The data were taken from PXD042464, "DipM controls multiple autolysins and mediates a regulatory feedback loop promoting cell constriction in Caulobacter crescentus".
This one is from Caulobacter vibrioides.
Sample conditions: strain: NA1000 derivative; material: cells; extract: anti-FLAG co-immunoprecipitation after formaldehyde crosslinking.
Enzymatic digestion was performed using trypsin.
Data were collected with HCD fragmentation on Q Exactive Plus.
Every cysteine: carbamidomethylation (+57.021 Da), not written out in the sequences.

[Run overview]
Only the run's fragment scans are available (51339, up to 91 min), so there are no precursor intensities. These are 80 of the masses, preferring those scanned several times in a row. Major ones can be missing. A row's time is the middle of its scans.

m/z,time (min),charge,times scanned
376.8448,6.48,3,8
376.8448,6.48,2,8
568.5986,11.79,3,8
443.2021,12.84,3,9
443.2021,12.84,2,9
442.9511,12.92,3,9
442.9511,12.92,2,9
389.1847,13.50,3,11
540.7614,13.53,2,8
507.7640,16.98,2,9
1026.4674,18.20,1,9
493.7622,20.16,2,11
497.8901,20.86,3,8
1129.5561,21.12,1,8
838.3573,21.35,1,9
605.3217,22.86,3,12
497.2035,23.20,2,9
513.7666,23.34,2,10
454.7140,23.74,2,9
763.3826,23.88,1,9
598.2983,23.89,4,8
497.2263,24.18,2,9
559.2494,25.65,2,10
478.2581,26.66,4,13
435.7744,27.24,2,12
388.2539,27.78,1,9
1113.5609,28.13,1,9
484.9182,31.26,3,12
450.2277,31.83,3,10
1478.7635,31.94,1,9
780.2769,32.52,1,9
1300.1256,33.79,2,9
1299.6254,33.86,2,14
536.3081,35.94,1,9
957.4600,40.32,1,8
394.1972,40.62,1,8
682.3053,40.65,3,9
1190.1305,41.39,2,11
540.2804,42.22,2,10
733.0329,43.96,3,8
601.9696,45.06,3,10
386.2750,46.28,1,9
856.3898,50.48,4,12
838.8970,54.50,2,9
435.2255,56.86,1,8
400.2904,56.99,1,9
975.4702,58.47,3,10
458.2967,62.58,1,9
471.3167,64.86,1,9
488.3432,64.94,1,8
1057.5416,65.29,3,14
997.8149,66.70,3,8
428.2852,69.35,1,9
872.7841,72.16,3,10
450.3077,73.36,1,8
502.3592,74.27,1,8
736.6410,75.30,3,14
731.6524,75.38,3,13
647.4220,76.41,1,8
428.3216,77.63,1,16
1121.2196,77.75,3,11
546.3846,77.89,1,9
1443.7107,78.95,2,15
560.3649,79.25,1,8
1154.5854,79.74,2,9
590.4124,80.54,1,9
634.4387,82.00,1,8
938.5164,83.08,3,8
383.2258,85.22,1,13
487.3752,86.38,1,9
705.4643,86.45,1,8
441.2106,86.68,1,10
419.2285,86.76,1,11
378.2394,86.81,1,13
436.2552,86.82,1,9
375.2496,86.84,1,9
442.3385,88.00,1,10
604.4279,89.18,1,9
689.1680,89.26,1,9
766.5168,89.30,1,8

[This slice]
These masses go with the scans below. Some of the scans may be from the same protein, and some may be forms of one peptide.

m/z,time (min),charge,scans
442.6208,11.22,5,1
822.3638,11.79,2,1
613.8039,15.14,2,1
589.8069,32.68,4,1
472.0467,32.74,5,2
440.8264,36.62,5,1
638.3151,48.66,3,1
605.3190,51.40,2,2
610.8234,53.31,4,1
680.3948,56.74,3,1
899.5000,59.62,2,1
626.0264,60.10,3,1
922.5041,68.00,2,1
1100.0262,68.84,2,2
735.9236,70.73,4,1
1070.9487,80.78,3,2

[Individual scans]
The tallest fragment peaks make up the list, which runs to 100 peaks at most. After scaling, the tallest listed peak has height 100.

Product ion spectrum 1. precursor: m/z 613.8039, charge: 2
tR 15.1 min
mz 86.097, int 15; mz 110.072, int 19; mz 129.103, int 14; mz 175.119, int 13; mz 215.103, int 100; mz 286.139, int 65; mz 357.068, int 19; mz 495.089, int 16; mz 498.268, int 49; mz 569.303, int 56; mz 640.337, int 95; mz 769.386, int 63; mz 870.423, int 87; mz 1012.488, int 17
Proposed sequence: VDAATEAAPRPE (99%)
From: Ribonuclease E (rne, A0A0H3CAR6)
Assigned peaks: {"y4": 498.27, "y5": 569.30, "y6": 640.34, "y7": 769.39, "y8": 870.42, "y10": 1012.49, "b2": 215.10, "b3": 286.14}

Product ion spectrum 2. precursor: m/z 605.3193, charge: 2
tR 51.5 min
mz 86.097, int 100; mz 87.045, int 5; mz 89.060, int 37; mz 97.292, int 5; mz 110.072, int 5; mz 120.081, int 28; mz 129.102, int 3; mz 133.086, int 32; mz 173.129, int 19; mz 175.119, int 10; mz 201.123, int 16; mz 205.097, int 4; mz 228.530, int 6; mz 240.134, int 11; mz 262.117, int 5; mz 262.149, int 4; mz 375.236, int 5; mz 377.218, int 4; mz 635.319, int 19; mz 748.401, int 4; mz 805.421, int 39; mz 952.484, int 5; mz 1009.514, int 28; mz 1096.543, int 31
Proposed sequence: ISGFGLMEISR (99%)
From: Ribonuclease E (rne, A0A0H3CAR6)
Assigned peaks: {"y1": 175.12, "y2": 262.15, "y3": 375.24, "y5": 635.32, "y6": 748.40, "y7": 805.42, "y8": 952.48, "y9": 1009.51, "y10": 1096.54, "b2": 201.12, "b3-H2O": 240.13, "a2": 173.13, "int(GF)": 205.10, "int(GFG)": 262.12, "imm. L/I": 86.10, "imm. F": 120.08}

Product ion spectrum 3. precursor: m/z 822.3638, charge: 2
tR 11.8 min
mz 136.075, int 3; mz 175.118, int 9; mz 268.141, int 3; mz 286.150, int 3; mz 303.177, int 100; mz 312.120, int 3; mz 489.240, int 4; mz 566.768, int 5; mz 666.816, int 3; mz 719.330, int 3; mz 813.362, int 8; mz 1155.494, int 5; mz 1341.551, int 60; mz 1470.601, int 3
Proposed sequence: [Gln->pyro-Glu]-QAEAERQETEADQR (90%)
From: HerA helicase-related ATPase (CCNA_00088, A0A0H3C2P9)
Assigned peaks: {"y1": 175.12, "y2": 303.18, "y4": 489.24, "y6": 719.33, "y9^2": 566.77, "y11^2": 666.82, "b3": 312.12, "b10": 1155.49, "b12": 1341.55, "y2-NH3": 286.15, "precursor-H2O^2": 813.36}

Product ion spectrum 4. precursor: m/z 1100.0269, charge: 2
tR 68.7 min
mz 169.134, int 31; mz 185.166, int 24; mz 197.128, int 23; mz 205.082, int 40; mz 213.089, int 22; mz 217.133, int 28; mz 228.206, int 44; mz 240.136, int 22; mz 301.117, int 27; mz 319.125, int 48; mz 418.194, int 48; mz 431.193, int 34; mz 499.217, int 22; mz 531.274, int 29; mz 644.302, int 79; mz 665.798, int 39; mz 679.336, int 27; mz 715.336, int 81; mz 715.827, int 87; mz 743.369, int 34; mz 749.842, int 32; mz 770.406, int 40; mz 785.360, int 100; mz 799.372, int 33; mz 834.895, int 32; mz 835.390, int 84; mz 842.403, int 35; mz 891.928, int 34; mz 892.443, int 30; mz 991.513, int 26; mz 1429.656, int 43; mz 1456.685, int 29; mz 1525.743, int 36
Proposed sequence: VPFGENVFTWHDPAALVGGGE (99%)
From: Ribonuclease E (rne, A0A0H3CAR6)
Assigned peaks: {"y2": 205.08, "y4": 319.13, "y5": 418.19, "y6": 531.27, "y9": 770.41, "y14": 1456.69, "y16^2": 835.39, "b2": 197.13, "b6": 644.30, "b7": 743.37, "b12": 1429.66, "b12^2": 715.34, "b14^2": 799.37, "b15^2": 834.90, "y4-H2O": 301.12, "a2": 169.13, "int(DP)": 213.09, "int(PAA)": 240.14, "int(PFGE)": 431.19}

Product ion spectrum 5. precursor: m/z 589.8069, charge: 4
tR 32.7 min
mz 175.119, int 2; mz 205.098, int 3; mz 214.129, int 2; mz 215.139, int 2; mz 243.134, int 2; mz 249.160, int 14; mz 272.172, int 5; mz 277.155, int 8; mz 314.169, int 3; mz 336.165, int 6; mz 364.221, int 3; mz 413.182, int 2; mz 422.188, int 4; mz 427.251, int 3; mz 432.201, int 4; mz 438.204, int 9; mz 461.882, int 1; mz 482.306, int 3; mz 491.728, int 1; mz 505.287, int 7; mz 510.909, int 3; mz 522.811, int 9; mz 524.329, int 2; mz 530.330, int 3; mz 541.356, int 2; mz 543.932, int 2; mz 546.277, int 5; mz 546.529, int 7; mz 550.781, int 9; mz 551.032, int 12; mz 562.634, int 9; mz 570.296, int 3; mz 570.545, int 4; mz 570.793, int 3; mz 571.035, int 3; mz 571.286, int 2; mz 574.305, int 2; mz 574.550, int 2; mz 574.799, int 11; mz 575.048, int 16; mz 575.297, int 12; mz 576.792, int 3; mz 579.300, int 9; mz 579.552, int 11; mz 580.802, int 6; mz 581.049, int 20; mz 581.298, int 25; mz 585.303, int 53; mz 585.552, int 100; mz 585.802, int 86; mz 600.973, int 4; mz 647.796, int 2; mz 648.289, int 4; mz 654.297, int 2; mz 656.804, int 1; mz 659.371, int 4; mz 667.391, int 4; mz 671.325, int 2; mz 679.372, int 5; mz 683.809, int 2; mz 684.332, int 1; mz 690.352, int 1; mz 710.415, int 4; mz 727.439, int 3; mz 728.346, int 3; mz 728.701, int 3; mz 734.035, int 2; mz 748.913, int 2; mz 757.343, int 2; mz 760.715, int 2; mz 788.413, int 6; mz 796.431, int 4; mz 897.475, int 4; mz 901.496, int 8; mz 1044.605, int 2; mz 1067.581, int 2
Proposed sequence: RGGREDGDRPTDAFVWIRPR (99%)
From: Ribonuclease E (rne, A0A0H3CAR6)
Assigned peaks: {"y1": 175.12, "y2": 272.17, "y4": 541.36, "y5": 727.44, "y5^2": 364.22, "y8": 1044.61, "y8^2": 522.81, "y11^2": 679.37, "y12^3": 505.29, "y14^3": 562.63, "y15^3": 600.97, "y19^3": 734.04, "y19^4": 550.78, "b2": 214.13, "b4": 427.25, "b6": 671.33, "b6^2": 336.17, "b7": 728.35, "b8^2": 422.19, "b12^2": 656.80, "b12^3": 438.20, "b13^3": 461.88, "b14^3": 510.91, "b15^3": 543.93, "y4-NH3": 524.33, "y5-NH3": 710.42, "y12-NH3^2": 748.91, "b6-NH3": 654.30, "b8-H2O^2": 413.18, "b9-NH3^2": 491.73, "b12-H2O^2": 647.80, "b12-NH3^2": 648.29, "b13-NH3^2": 683.81, "b14-NH3^2": 757.34, "precursor-H2O^4": 585.30, "precursor-NH3^4": 585.55, "y19^4 13C": 551.03, "precursor-NH3^4 13C": 585.80}
Apparently also in the isolation window: LYIEEGAAIAK, 2+, precursor 589.33. Ions: b2 277.16, y6 530.33, y7 659.37, y8 788.41, y9 901.50

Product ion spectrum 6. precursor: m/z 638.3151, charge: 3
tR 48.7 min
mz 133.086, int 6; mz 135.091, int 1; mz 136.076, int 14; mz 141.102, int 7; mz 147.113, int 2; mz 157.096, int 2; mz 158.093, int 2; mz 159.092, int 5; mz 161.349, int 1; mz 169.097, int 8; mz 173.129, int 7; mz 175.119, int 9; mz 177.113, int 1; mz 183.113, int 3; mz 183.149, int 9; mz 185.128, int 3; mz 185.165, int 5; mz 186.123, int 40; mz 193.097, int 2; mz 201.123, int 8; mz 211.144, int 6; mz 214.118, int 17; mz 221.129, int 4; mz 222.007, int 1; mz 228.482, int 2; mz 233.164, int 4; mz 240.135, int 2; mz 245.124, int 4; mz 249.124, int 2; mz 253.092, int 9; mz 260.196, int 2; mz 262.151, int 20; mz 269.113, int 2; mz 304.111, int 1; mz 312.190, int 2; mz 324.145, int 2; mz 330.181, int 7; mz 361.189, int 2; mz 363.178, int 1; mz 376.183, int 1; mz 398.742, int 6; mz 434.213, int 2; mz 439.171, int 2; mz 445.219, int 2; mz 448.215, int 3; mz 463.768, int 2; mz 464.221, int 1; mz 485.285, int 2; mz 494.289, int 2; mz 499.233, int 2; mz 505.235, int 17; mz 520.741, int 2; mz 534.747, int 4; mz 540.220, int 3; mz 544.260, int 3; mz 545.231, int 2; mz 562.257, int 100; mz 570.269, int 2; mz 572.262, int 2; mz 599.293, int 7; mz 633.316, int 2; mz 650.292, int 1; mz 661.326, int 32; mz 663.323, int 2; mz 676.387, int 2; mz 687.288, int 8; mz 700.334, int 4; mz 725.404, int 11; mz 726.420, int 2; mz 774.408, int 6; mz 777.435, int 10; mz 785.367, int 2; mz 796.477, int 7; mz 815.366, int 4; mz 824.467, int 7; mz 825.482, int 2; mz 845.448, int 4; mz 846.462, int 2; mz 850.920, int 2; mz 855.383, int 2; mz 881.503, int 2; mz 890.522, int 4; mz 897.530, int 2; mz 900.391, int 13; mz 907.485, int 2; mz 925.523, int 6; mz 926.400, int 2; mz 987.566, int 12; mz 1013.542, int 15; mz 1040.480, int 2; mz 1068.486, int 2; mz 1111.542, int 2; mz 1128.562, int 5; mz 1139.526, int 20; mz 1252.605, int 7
Proposed sequence: NVFTWHDPAALVGGGESR (99%)
From: Ribonuclease E (rne, A0A0H3CAR6)
Assigned peaks: {"y1": 175.12, "y2": 262.15, "y4": 448.22, "y5": 505.24, "y6": 562.26, "y7": 661.33, "y8": 774.41, "y9": 845.45, "y11": 1013.54, "y12": 1128.56, "y13^2": 633.32, "b2": 214.12, "b3": 361.19, "b6": 785.37, "b7": 900.39, "b8^2": 499.23, "b9": 1068.49, "b9^2": 534.75, "b10": 1139.53, "b10^2": 570.27, "b11": 1252.61, "y1-NH3": 158.09, "y2-NH3": 245.12, "y6-NH3": 545.23, "y12-NH3": 1111.54, "a2": 186.12, "int(PA-CO)": 141.10, "int(VG)": 157.10, "int(PA)": 169.10, "int(AL)": 185.13, "int(FT-CO)": 221.13, "int(PAA)": 240.14, "int(FT)": 249.12, "int(HD)": 253.09, "int(WH)": 324.15, "int(WHD)": 439.17, "int(TWHD)": 540.22, "int(FTWH)": 572.26, "imm. W": 159.09}

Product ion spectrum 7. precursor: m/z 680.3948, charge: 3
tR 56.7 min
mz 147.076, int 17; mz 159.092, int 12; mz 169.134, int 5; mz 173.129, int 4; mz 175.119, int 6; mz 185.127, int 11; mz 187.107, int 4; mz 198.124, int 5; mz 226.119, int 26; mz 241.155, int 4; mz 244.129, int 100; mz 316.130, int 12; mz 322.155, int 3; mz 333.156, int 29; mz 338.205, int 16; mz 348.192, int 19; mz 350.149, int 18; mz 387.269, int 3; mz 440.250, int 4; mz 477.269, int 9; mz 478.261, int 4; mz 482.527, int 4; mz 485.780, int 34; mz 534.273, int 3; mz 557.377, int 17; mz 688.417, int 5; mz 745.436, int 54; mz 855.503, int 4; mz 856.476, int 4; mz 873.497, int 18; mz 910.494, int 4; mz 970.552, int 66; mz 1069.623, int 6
Proposed sequence: LKSVVQSLDVPQGMGLIVR (90%)
From: Ribonuclease E (rne, A0A0H3CAR6)
Assigned peaks: {"y1": 175.12, "y3": 387.27, "y5": 557.38, "y6": 688.42, "y7": 745.44, "y8": 873.50, "b9": 970.55, "b9^2": 485.78, "b10": 1069.62, "y8-NH3": 856.48, "b9-NH3^2": 477.27, "int(SV)": 187.11, "int(PQ-CO)": 198.12, "int(PQ)": 226.12}

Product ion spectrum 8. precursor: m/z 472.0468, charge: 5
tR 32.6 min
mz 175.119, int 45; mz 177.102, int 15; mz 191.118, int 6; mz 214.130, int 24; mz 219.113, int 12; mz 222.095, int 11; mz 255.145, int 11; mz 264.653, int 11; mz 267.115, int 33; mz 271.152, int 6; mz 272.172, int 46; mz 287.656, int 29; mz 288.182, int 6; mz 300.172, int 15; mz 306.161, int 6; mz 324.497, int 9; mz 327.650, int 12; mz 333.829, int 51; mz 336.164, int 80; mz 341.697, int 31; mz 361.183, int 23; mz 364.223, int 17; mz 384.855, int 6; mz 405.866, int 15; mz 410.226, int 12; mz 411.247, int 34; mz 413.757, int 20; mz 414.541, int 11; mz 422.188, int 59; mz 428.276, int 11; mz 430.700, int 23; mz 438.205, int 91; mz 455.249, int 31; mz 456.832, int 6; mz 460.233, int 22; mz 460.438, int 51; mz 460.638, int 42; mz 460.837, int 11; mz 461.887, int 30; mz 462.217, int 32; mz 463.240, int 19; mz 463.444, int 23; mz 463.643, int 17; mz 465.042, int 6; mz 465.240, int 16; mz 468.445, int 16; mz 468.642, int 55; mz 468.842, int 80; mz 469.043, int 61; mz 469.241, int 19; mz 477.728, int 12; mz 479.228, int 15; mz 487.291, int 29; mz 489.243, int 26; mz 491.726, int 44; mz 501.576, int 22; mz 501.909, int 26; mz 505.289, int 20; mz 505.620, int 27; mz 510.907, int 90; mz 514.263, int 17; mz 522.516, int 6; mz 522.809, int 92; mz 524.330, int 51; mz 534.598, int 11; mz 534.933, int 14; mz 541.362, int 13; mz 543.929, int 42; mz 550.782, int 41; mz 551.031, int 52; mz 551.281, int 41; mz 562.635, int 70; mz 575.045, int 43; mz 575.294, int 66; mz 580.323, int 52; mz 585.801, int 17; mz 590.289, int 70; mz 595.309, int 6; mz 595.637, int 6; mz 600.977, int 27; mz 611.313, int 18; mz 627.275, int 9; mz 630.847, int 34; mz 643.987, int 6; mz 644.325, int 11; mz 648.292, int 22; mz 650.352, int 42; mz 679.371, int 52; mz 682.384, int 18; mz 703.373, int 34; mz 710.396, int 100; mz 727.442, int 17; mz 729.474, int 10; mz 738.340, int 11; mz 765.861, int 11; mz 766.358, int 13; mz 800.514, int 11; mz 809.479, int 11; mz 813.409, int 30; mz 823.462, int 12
The same neutral mass as scan 5, at another charge and at about the same time. Recurring here: that scan's y4, y5, y5^2, y8^2, y11^2, y12^3, y14^3 and y15^3.
Proposed sequence: RGGREDGDRPTDAFVWIRPR (99%)
From: Ribonuclease E (rne, A0A0H3CAR6)
Assigned peaks: {"y1": 175.12, "y2": 272.17, "y3": 428.28, "y4": 541.36, "y5": 727.44, "y5^2": 364.22, "y6^2": 413.76, "y7^2": 487.29, "y8^2": 522.81, "y9^2": 580.32, "y10^2": 630.85, "y11^2": 679.37, "y12^3": 505.29, "y14^3": 562.64, "y15^3": 600.98, "y16^3": 643.99, "b2": 214.13, "b3": 271.15, "b6^2": 336.16, "b8^2": 422.19, "b9^3": 333.83, "b12^3": 438.21, "b13^3": 461.89, "b14^2": 765.86, "b14^3": 510.91, "b15^3": 543.93, "y2-NH3": 255.15, "y3-NH3": 411.25, "y4-NH3": 524.33, "y6-NH3": 809.48, "b4-NH3": 410.23, "b6-NH3^2": 327.65, "b9-NH3^2": 491.73, "b11-H2O^2": 590.29, "b12-NH3^2": 648.29, "precursor-H2O^5": 468.45, "precursor-NH3^5": 468.64, "int(AF-CO)": 191.12, "int(AF)": 219.11, "int(WI)": 300.17, "b13^3 13C": 462.22, "precursor-NH3^5 13C": 468.84, "precursor-NH3^5 13C2": 469.04, "precursor-NH3^5 13C3": 469.24, "y12^3 13C": 505.62, "y16^3 13C": 644.33, "b14^2 13C": 766.36}
Apparently also in the isolation window: LERDPVITQADR, 3+, precursor 471.59. Ions: y3 361.18, y4 489.24, b4 514.26, b5 611.31, y6 703.37

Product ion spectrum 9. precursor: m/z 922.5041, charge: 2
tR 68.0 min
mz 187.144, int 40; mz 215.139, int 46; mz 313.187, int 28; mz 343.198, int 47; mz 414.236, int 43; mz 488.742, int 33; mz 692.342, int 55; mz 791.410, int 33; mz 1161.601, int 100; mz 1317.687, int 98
Proposed sequence: TIQALGVGEALVSTLDEK (90%)
From: HerA helicase-related ATPase (CCNA_00088, A0A0H3C2P9)
Assigned peaks: {"y6": 692.34, "y7": 791.41, "y11": 1161.60, "y13": 1317.69, "b2": 215.14, "b3": 343.20, "b4": 414.24, "a2": 187.14, "int(IQA)": 313.19}

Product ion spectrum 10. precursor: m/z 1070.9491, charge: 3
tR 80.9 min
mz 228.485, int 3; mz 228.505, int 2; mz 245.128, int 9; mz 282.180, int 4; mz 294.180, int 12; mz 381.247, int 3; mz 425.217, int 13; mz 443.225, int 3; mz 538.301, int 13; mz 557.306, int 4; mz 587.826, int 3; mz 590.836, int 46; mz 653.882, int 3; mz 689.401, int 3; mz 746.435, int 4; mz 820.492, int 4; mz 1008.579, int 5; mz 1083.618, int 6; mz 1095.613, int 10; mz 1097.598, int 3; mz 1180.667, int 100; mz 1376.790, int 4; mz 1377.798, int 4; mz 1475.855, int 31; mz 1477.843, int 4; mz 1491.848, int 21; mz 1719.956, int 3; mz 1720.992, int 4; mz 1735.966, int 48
Proposed sequence: AATGAGKPGLAISPLAVPFPTIPPIAGVEIATGR (60%); or another sequence or form (40%)
From: Arginine biosynthesis bifunctional protein ArgJ (argJ, A0A0H3CE38), if the peptide is right
Assigned peaks: {"y11": 1083.62, "y12": 1180.67, "y12^2": 590.84, "y15": 1491.85, "y15^2": 746.44, "y17": 1735.97, "b7": 557.31, "b12": 1008.58, "b13": 1095.61, "b16": 1376.79, "b17": 1475.86, "b19": 1719.96, "b14-H2O^2": 587.83, "int(PF)": 245.13, "int(PLA)": 282.18, "int(PLAV)": 381.25, "int(PFPT)": 443.23, "b16 13C": 1377.80}

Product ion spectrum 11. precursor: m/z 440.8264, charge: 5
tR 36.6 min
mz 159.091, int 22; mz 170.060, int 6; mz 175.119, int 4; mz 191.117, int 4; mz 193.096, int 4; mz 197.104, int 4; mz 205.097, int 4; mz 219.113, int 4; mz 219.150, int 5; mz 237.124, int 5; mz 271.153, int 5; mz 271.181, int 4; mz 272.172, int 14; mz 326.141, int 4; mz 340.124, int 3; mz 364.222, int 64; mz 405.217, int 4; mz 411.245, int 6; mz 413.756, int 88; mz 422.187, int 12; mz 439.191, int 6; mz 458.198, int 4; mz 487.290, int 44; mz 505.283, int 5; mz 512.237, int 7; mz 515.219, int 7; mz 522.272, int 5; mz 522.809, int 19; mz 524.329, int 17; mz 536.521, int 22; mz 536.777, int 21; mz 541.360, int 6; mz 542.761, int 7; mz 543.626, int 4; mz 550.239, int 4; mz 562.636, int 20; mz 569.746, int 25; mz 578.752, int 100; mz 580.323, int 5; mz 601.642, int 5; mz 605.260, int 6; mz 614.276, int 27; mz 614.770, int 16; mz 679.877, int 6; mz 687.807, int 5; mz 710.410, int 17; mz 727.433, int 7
Compared with scan 8, this peptide measures about 156.10 Da lighter. Shared peaks include scan 8's y5, y5^2, y6^2, y7^2, y8^2, y9^2, y12^3 and y14^3. Shifted by that mass, divided by the ion's charge: scan 8's b14^2 to 687.81 (b13^2 here).
Proposed sequence: GGREDGDRPTDAFVWIRPR (99%)
From: Ribonuclease E (rne, A0A0H3CAR6)
Assigned peaks: {"y1": 175.12, "y2": 272.17, "y4": 541.36, "y4^2": 271.18, "y5": 727.43, "y5^2": 364.22, "y6^2": 413.76, "y7^2": 487.29, "y8^2": 522.81, "y9^2": 580.32, "y12^3": 505.28, "y13^3": 543.63, "y14^3": 562.64, "b3": 271.15, "b5": 515.22, "b8^2": 422.19, "b11^2": 578.75, "b12^2": 614.28, "b13^2": 687.81, "y3-NH3": 411.25, "y4-NH3": 524.33, "y5-NH3": 710.41, "b10-H2O^2": 512.24, "b11-H2O^2": 569.75, "b12-H2O^2": 605.26, "int(AF-CO)": 191.12, "int(AF)": 219.11, "int(GRED)": 458.20, "imm. W": 159.09}

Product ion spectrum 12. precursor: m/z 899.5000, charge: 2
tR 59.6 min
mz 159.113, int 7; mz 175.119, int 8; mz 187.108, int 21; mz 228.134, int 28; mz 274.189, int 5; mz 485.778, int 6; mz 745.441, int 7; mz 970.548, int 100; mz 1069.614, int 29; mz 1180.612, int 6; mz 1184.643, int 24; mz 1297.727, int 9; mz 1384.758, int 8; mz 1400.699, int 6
Proposed sequence: SVVQSLDVPQGMGLIVR (99%)
From: Ribonuclease E (rne, A0A0H3CAR6)
Assigned peaks: {"y1": 175.12, "y2": 274.19, "y7": 745.44, "y9": 970.55, "y9^2": 485.78, "y10": 1069.61, "y11": 1184.64, "y12": 1297.73, "y13": 1384.76, "b2": 187.11, "a2": 159.11, "int(VQ)": 228.13}

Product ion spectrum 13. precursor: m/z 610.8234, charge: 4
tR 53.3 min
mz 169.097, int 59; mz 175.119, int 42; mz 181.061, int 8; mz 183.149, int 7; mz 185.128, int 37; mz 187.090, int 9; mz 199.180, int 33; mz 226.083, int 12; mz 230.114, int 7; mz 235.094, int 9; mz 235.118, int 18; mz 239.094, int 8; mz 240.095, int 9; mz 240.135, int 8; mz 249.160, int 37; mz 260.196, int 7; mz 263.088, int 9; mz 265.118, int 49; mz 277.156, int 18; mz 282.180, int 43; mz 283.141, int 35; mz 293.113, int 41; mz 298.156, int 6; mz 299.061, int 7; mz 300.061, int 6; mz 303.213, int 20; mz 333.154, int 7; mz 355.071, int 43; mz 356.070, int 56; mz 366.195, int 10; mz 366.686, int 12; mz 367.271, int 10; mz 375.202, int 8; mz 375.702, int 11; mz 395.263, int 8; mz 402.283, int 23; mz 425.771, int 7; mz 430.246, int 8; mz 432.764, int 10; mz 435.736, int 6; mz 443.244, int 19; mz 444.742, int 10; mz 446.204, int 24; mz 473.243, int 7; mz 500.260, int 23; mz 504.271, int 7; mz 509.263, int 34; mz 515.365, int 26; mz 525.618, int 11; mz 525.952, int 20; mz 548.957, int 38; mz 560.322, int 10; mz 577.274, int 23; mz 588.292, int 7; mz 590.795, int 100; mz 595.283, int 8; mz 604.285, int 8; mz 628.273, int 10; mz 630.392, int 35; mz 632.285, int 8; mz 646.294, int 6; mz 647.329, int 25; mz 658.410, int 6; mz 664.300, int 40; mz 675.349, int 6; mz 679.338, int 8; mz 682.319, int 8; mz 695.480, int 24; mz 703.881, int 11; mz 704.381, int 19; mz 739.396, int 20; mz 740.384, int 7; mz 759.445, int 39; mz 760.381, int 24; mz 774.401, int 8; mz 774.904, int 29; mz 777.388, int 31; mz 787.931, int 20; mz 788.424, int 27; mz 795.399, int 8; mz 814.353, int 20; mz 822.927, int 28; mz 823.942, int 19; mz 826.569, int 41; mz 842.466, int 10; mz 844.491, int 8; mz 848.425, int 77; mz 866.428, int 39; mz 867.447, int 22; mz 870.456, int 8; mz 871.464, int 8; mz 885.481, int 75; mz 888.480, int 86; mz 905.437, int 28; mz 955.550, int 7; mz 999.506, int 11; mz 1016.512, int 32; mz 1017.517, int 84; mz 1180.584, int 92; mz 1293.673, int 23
Proposed sequence: ENTLHSIAPALIYEEEDLVKR (99%)
From: Ribonuclease E (rne, A0A0H3CAR6)
Assigned peaks: {"y1": 175.12, "y2": 303.21, "y3": 402.28, "y4": 515.37, "y5": 630.39, "y6": 759.45, "y7": 888.48, "y7^2": 444.74, "y8": 1017.52, "y8^2": 509.26, "y9": 1180.58, "y9^2": 590.80, "y10": 1293.67, "y10^2": 647.33, "y11^2": 703.88, "y12^2": 739.40, "y13^2": 787.93, "y13^3": 525.62, "b5": 595.28, "b6": 682.32, "b7": 795.40, "b8": 866.43, "y7-H2O": 870.46, "y7-H2O^2": 435.74, "y8-H2O": 999.51, "y8-H2O^2": 500.26, "b2-H2O": 226.08, "b5-H2O": 577.27, "b6-H2O": 664.30, "b7-H2O": 777.39, "b8-H2O": 848.43, "b9-H2O^2": 473.24, "b10-H2O": 1016.51, "int(AP)": 169.10, "int(APA)": 240.14, "int(IY-CO)": 249.16, "int(YE-CO)": 265.12, "int(IY)": 277.16, "int(YE)": 293.11, "int(PALI)": 395.26, "y13^3 13C": 525.95, "y11^2 13C": 704.38, "y7-H2O 13C": 871.46}
Apparently also in the isolation window: LAPGQYWKPLDGGWIK, 3+, precursor 610.33. Ions: b2 185.13, y2 260.20, b3 282.18, y5 560.32, y6 675.35, y7 788.42, y8 885.48

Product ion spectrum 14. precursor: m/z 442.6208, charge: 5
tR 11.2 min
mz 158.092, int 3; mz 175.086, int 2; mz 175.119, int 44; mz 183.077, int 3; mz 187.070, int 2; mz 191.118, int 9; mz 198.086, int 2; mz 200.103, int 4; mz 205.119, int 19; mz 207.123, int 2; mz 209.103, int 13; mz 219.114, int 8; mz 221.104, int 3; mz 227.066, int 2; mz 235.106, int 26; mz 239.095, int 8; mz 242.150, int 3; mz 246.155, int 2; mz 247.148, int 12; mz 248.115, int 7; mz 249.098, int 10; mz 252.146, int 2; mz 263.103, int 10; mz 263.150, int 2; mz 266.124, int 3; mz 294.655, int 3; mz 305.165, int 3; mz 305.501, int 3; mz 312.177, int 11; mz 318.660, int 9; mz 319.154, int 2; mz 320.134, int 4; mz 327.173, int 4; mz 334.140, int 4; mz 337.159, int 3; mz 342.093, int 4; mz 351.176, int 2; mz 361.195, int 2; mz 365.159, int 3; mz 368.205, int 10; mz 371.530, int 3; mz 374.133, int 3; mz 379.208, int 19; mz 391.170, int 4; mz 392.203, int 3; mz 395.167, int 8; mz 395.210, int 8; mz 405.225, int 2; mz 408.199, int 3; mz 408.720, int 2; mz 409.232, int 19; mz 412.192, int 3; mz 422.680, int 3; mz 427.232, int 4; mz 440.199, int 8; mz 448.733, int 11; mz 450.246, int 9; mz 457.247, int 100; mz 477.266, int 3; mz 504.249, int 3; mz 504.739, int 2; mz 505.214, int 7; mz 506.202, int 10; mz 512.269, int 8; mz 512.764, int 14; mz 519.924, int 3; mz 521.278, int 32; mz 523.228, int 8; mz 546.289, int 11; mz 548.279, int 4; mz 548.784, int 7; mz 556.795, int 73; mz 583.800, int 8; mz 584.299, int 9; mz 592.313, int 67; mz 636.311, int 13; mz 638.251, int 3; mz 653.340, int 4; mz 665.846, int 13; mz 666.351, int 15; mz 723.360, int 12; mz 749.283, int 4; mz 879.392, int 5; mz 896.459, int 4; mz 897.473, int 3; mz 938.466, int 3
Proposed sequence: LQHAADQDFAAQPNRHPHR (99%)
From: ABC transporter permease (CCNA_01587, A0A0H3C8G6)
Assigned peaks: {"y1": 175.12, "y2": 312.18, "y3": 409.23, "y3^2": 205.12, "y4": 546.29, "y6^2": 408.72, "y7^2": 457.25, "y7^3": 305.17, "y9^2": 556.80, "y9^3": 371.53, "y10^2": 592.31, "y10^3": 395.21, "y11^2": 665.85, "y12^2": 723.36, "b2": 242.15, "b3": 379.21, "b4": 450.25, "b5": 521.28, "b6": 636.31, "b6^2": 318.66, "b8": 879.39, "b8^2": 440.20, "y1-NH3": 158.09, "y3-NH3": 392.20, "y7-NH3": 896.46, "y7-NH3^2": 448.73, "y8-NH3^2": 512.76, "y9-NH3^2": 548.28, "y10-NH3^2": 583.80, "b3-H2O": 361.20, "int(AD)": 187.07, "int(FA-CO)": 191.12, "int(AQ)": 200.10, "int(HA)": 209.10, "int(FA)": 219.11, "int(DF-CO)": 235.11, "int(DF)": 263.10, "int(QH)": 266.12, "int(DFA)": 334.14, "int(QHA)": 337.16, "int(PNR)": 368.21, "int(HAAD)": 395.17, "int(QHAA)": 408.20, "y7^3 13C": 305.50, "y10-NH3^2 13C": 584.30, "y11^2 13C": 666.35}

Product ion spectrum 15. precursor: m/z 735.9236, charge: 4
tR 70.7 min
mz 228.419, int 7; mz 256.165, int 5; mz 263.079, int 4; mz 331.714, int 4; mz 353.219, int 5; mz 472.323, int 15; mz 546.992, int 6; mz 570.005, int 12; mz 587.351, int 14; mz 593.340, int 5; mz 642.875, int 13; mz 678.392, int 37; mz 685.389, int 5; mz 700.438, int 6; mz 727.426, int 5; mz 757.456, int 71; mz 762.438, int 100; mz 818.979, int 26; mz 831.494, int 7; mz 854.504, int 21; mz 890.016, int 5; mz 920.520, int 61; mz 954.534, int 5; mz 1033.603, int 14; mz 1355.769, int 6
Proposed sequence: ALALKPNPTHAAVAPALAAEIYGLDILAR (99%)
From: prephenate dehydratase (CCNA_03028, A0A0H3CAK0)
Assigned peaks: {"y4": 472.32, "y5": 587.35, "y6": 700.44, "y7": 757.46, "y8": 920.52, "y9": 1033.60, "b3": 256.17, "b12^2": 593.34, "b13^2": 642.88, "b14": 1355.77, "b14^2": 678.39, "b16^2": 762.44, "b17^2": 818.98, "b18^2": 854.50, "b18^3": 570.01, "b19^2": 890.02, "b20^2": 954.53, "int(APAL)": 353.22}

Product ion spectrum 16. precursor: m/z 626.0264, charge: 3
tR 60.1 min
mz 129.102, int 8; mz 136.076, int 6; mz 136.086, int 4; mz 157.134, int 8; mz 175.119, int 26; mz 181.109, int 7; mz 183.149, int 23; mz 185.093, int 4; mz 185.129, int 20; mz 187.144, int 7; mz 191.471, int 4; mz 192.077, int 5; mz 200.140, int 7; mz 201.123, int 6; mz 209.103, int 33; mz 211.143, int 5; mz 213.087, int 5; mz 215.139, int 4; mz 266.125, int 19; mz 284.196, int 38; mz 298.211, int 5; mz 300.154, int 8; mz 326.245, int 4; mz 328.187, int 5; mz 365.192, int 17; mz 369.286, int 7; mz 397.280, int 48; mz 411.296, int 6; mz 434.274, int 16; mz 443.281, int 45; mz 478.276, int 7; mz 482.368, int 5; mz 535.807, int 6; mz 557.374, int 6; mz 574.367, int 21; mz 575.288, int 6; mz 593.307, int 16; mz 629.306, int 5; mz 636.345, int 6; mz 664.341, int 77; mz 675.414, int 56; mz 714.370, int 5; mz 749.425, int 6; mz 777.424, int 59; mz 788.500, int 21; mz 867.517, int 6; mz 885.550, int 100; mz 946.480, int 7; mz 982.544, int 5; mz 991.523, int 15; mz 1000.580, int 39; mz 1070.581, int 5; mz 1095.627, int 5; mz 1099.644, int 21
Proposed sequence: AHGVIDAIVDPLTSALKR (99%)
From: Arginine biosynthesis bifunctional protein ArgJ (argJ, A0A0H3CE38)
Assigned peaks: {"y1": 175.12, "y5": 574.37, "y6": 675.41, "y7": 788.50, "y8": 885.55, "y8^2": 443.28, "y9": 1000.58, "y10": 1099.64, "b2": 209.10, "b3": 266.13, "b4": 365.19, "b5": 478.28, "b6": 593.31, "b7": 664.34, "b8": 777.42, "b10": 991.52, "y3-NH3^2": 200.14, "y8-H2O^2": 434.27, "b6-H2O": 575.29, "a2": 181.11, "a7": 636.35, "int(AI-CO)": 157.13, "int(PL-CO)": 183.15, "int(DP-CO)": 185.09, "int(AI)": 185.13, "int(LT-CO)": 187.14, "int(PL)": 211.14, "int(DP)": 213.09, "int(LT)": 215.14, "int(AIV)": 284.20, "int(IDA)": 300.15, "int(VID)": 328.19}

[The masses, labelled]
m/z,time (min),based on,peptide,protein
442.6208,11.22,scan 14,LQHAADQDFAAQPNRHPHR,ABC transporter permease (A0A0H3C8G6)
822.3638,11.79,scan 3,[Gln->pyro-Glu]-QAEAERQETEADQR,HerA helicase-related ATPase (A0A0H3C2P9)
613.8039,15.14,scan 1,VDAATEAAPRPE,rne
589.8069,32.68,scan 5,RGGREDGDRPTDAFVWIRPR,rne
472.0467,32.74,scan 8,RGGREDGDRPTDAFVWIRPR,rne
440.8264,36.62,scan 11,GGREDGDRPTDAFVWIRPR,rne
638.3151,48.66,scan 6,NVFTWHDPAALVGGGESR,rne
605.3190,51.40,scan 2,ISGFGLMEISR,rne
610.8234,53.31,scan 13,ENTLHSIAPALIYEEEDLVKR,rne
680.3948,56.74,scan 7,LKSVVQSLDVPQGMGLIVR,rne
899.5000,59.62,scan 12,SVVQSLDVPQGMGLIVR,rne
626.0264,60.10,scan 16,AHGVIDAIVDPLTSALKR,argJ
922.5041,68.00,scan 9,TIQALGVGEALVSTLDEK,HerA helicase-related ATPase (A0A0H3C2P9)
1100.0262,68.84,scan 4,VPFGENVFTWHDPAALVGGGE,rne
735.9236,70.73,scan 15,ALALKPNPTHAAVAPALAAEIYGLDILAR,prephenate dehydratase (A0A0H3CAK0)
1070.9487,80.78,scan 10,AATGAGKPGLAISPLAVPFPTIPPIAGVEIATGR (uncertain),"argJ, if the peptide is right"

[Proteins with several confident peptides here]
- Scans 1, 2, 4, 5, 6, 7, 8, 11, 12 and 13: 9 peptides of Ribonuclease E (rne, A0A0H3CAR6). These scans cover residues 209-227, 254-274, 436-446, 672-714 and 722-733 of its 898 residues.
- Scans 3 and 9: 2 peptides of HerA helicase-related ATPase (CCNA_00088, A0A0H3C2P9). These scans cover residues 355-372 and 434-447 of its 514 residues.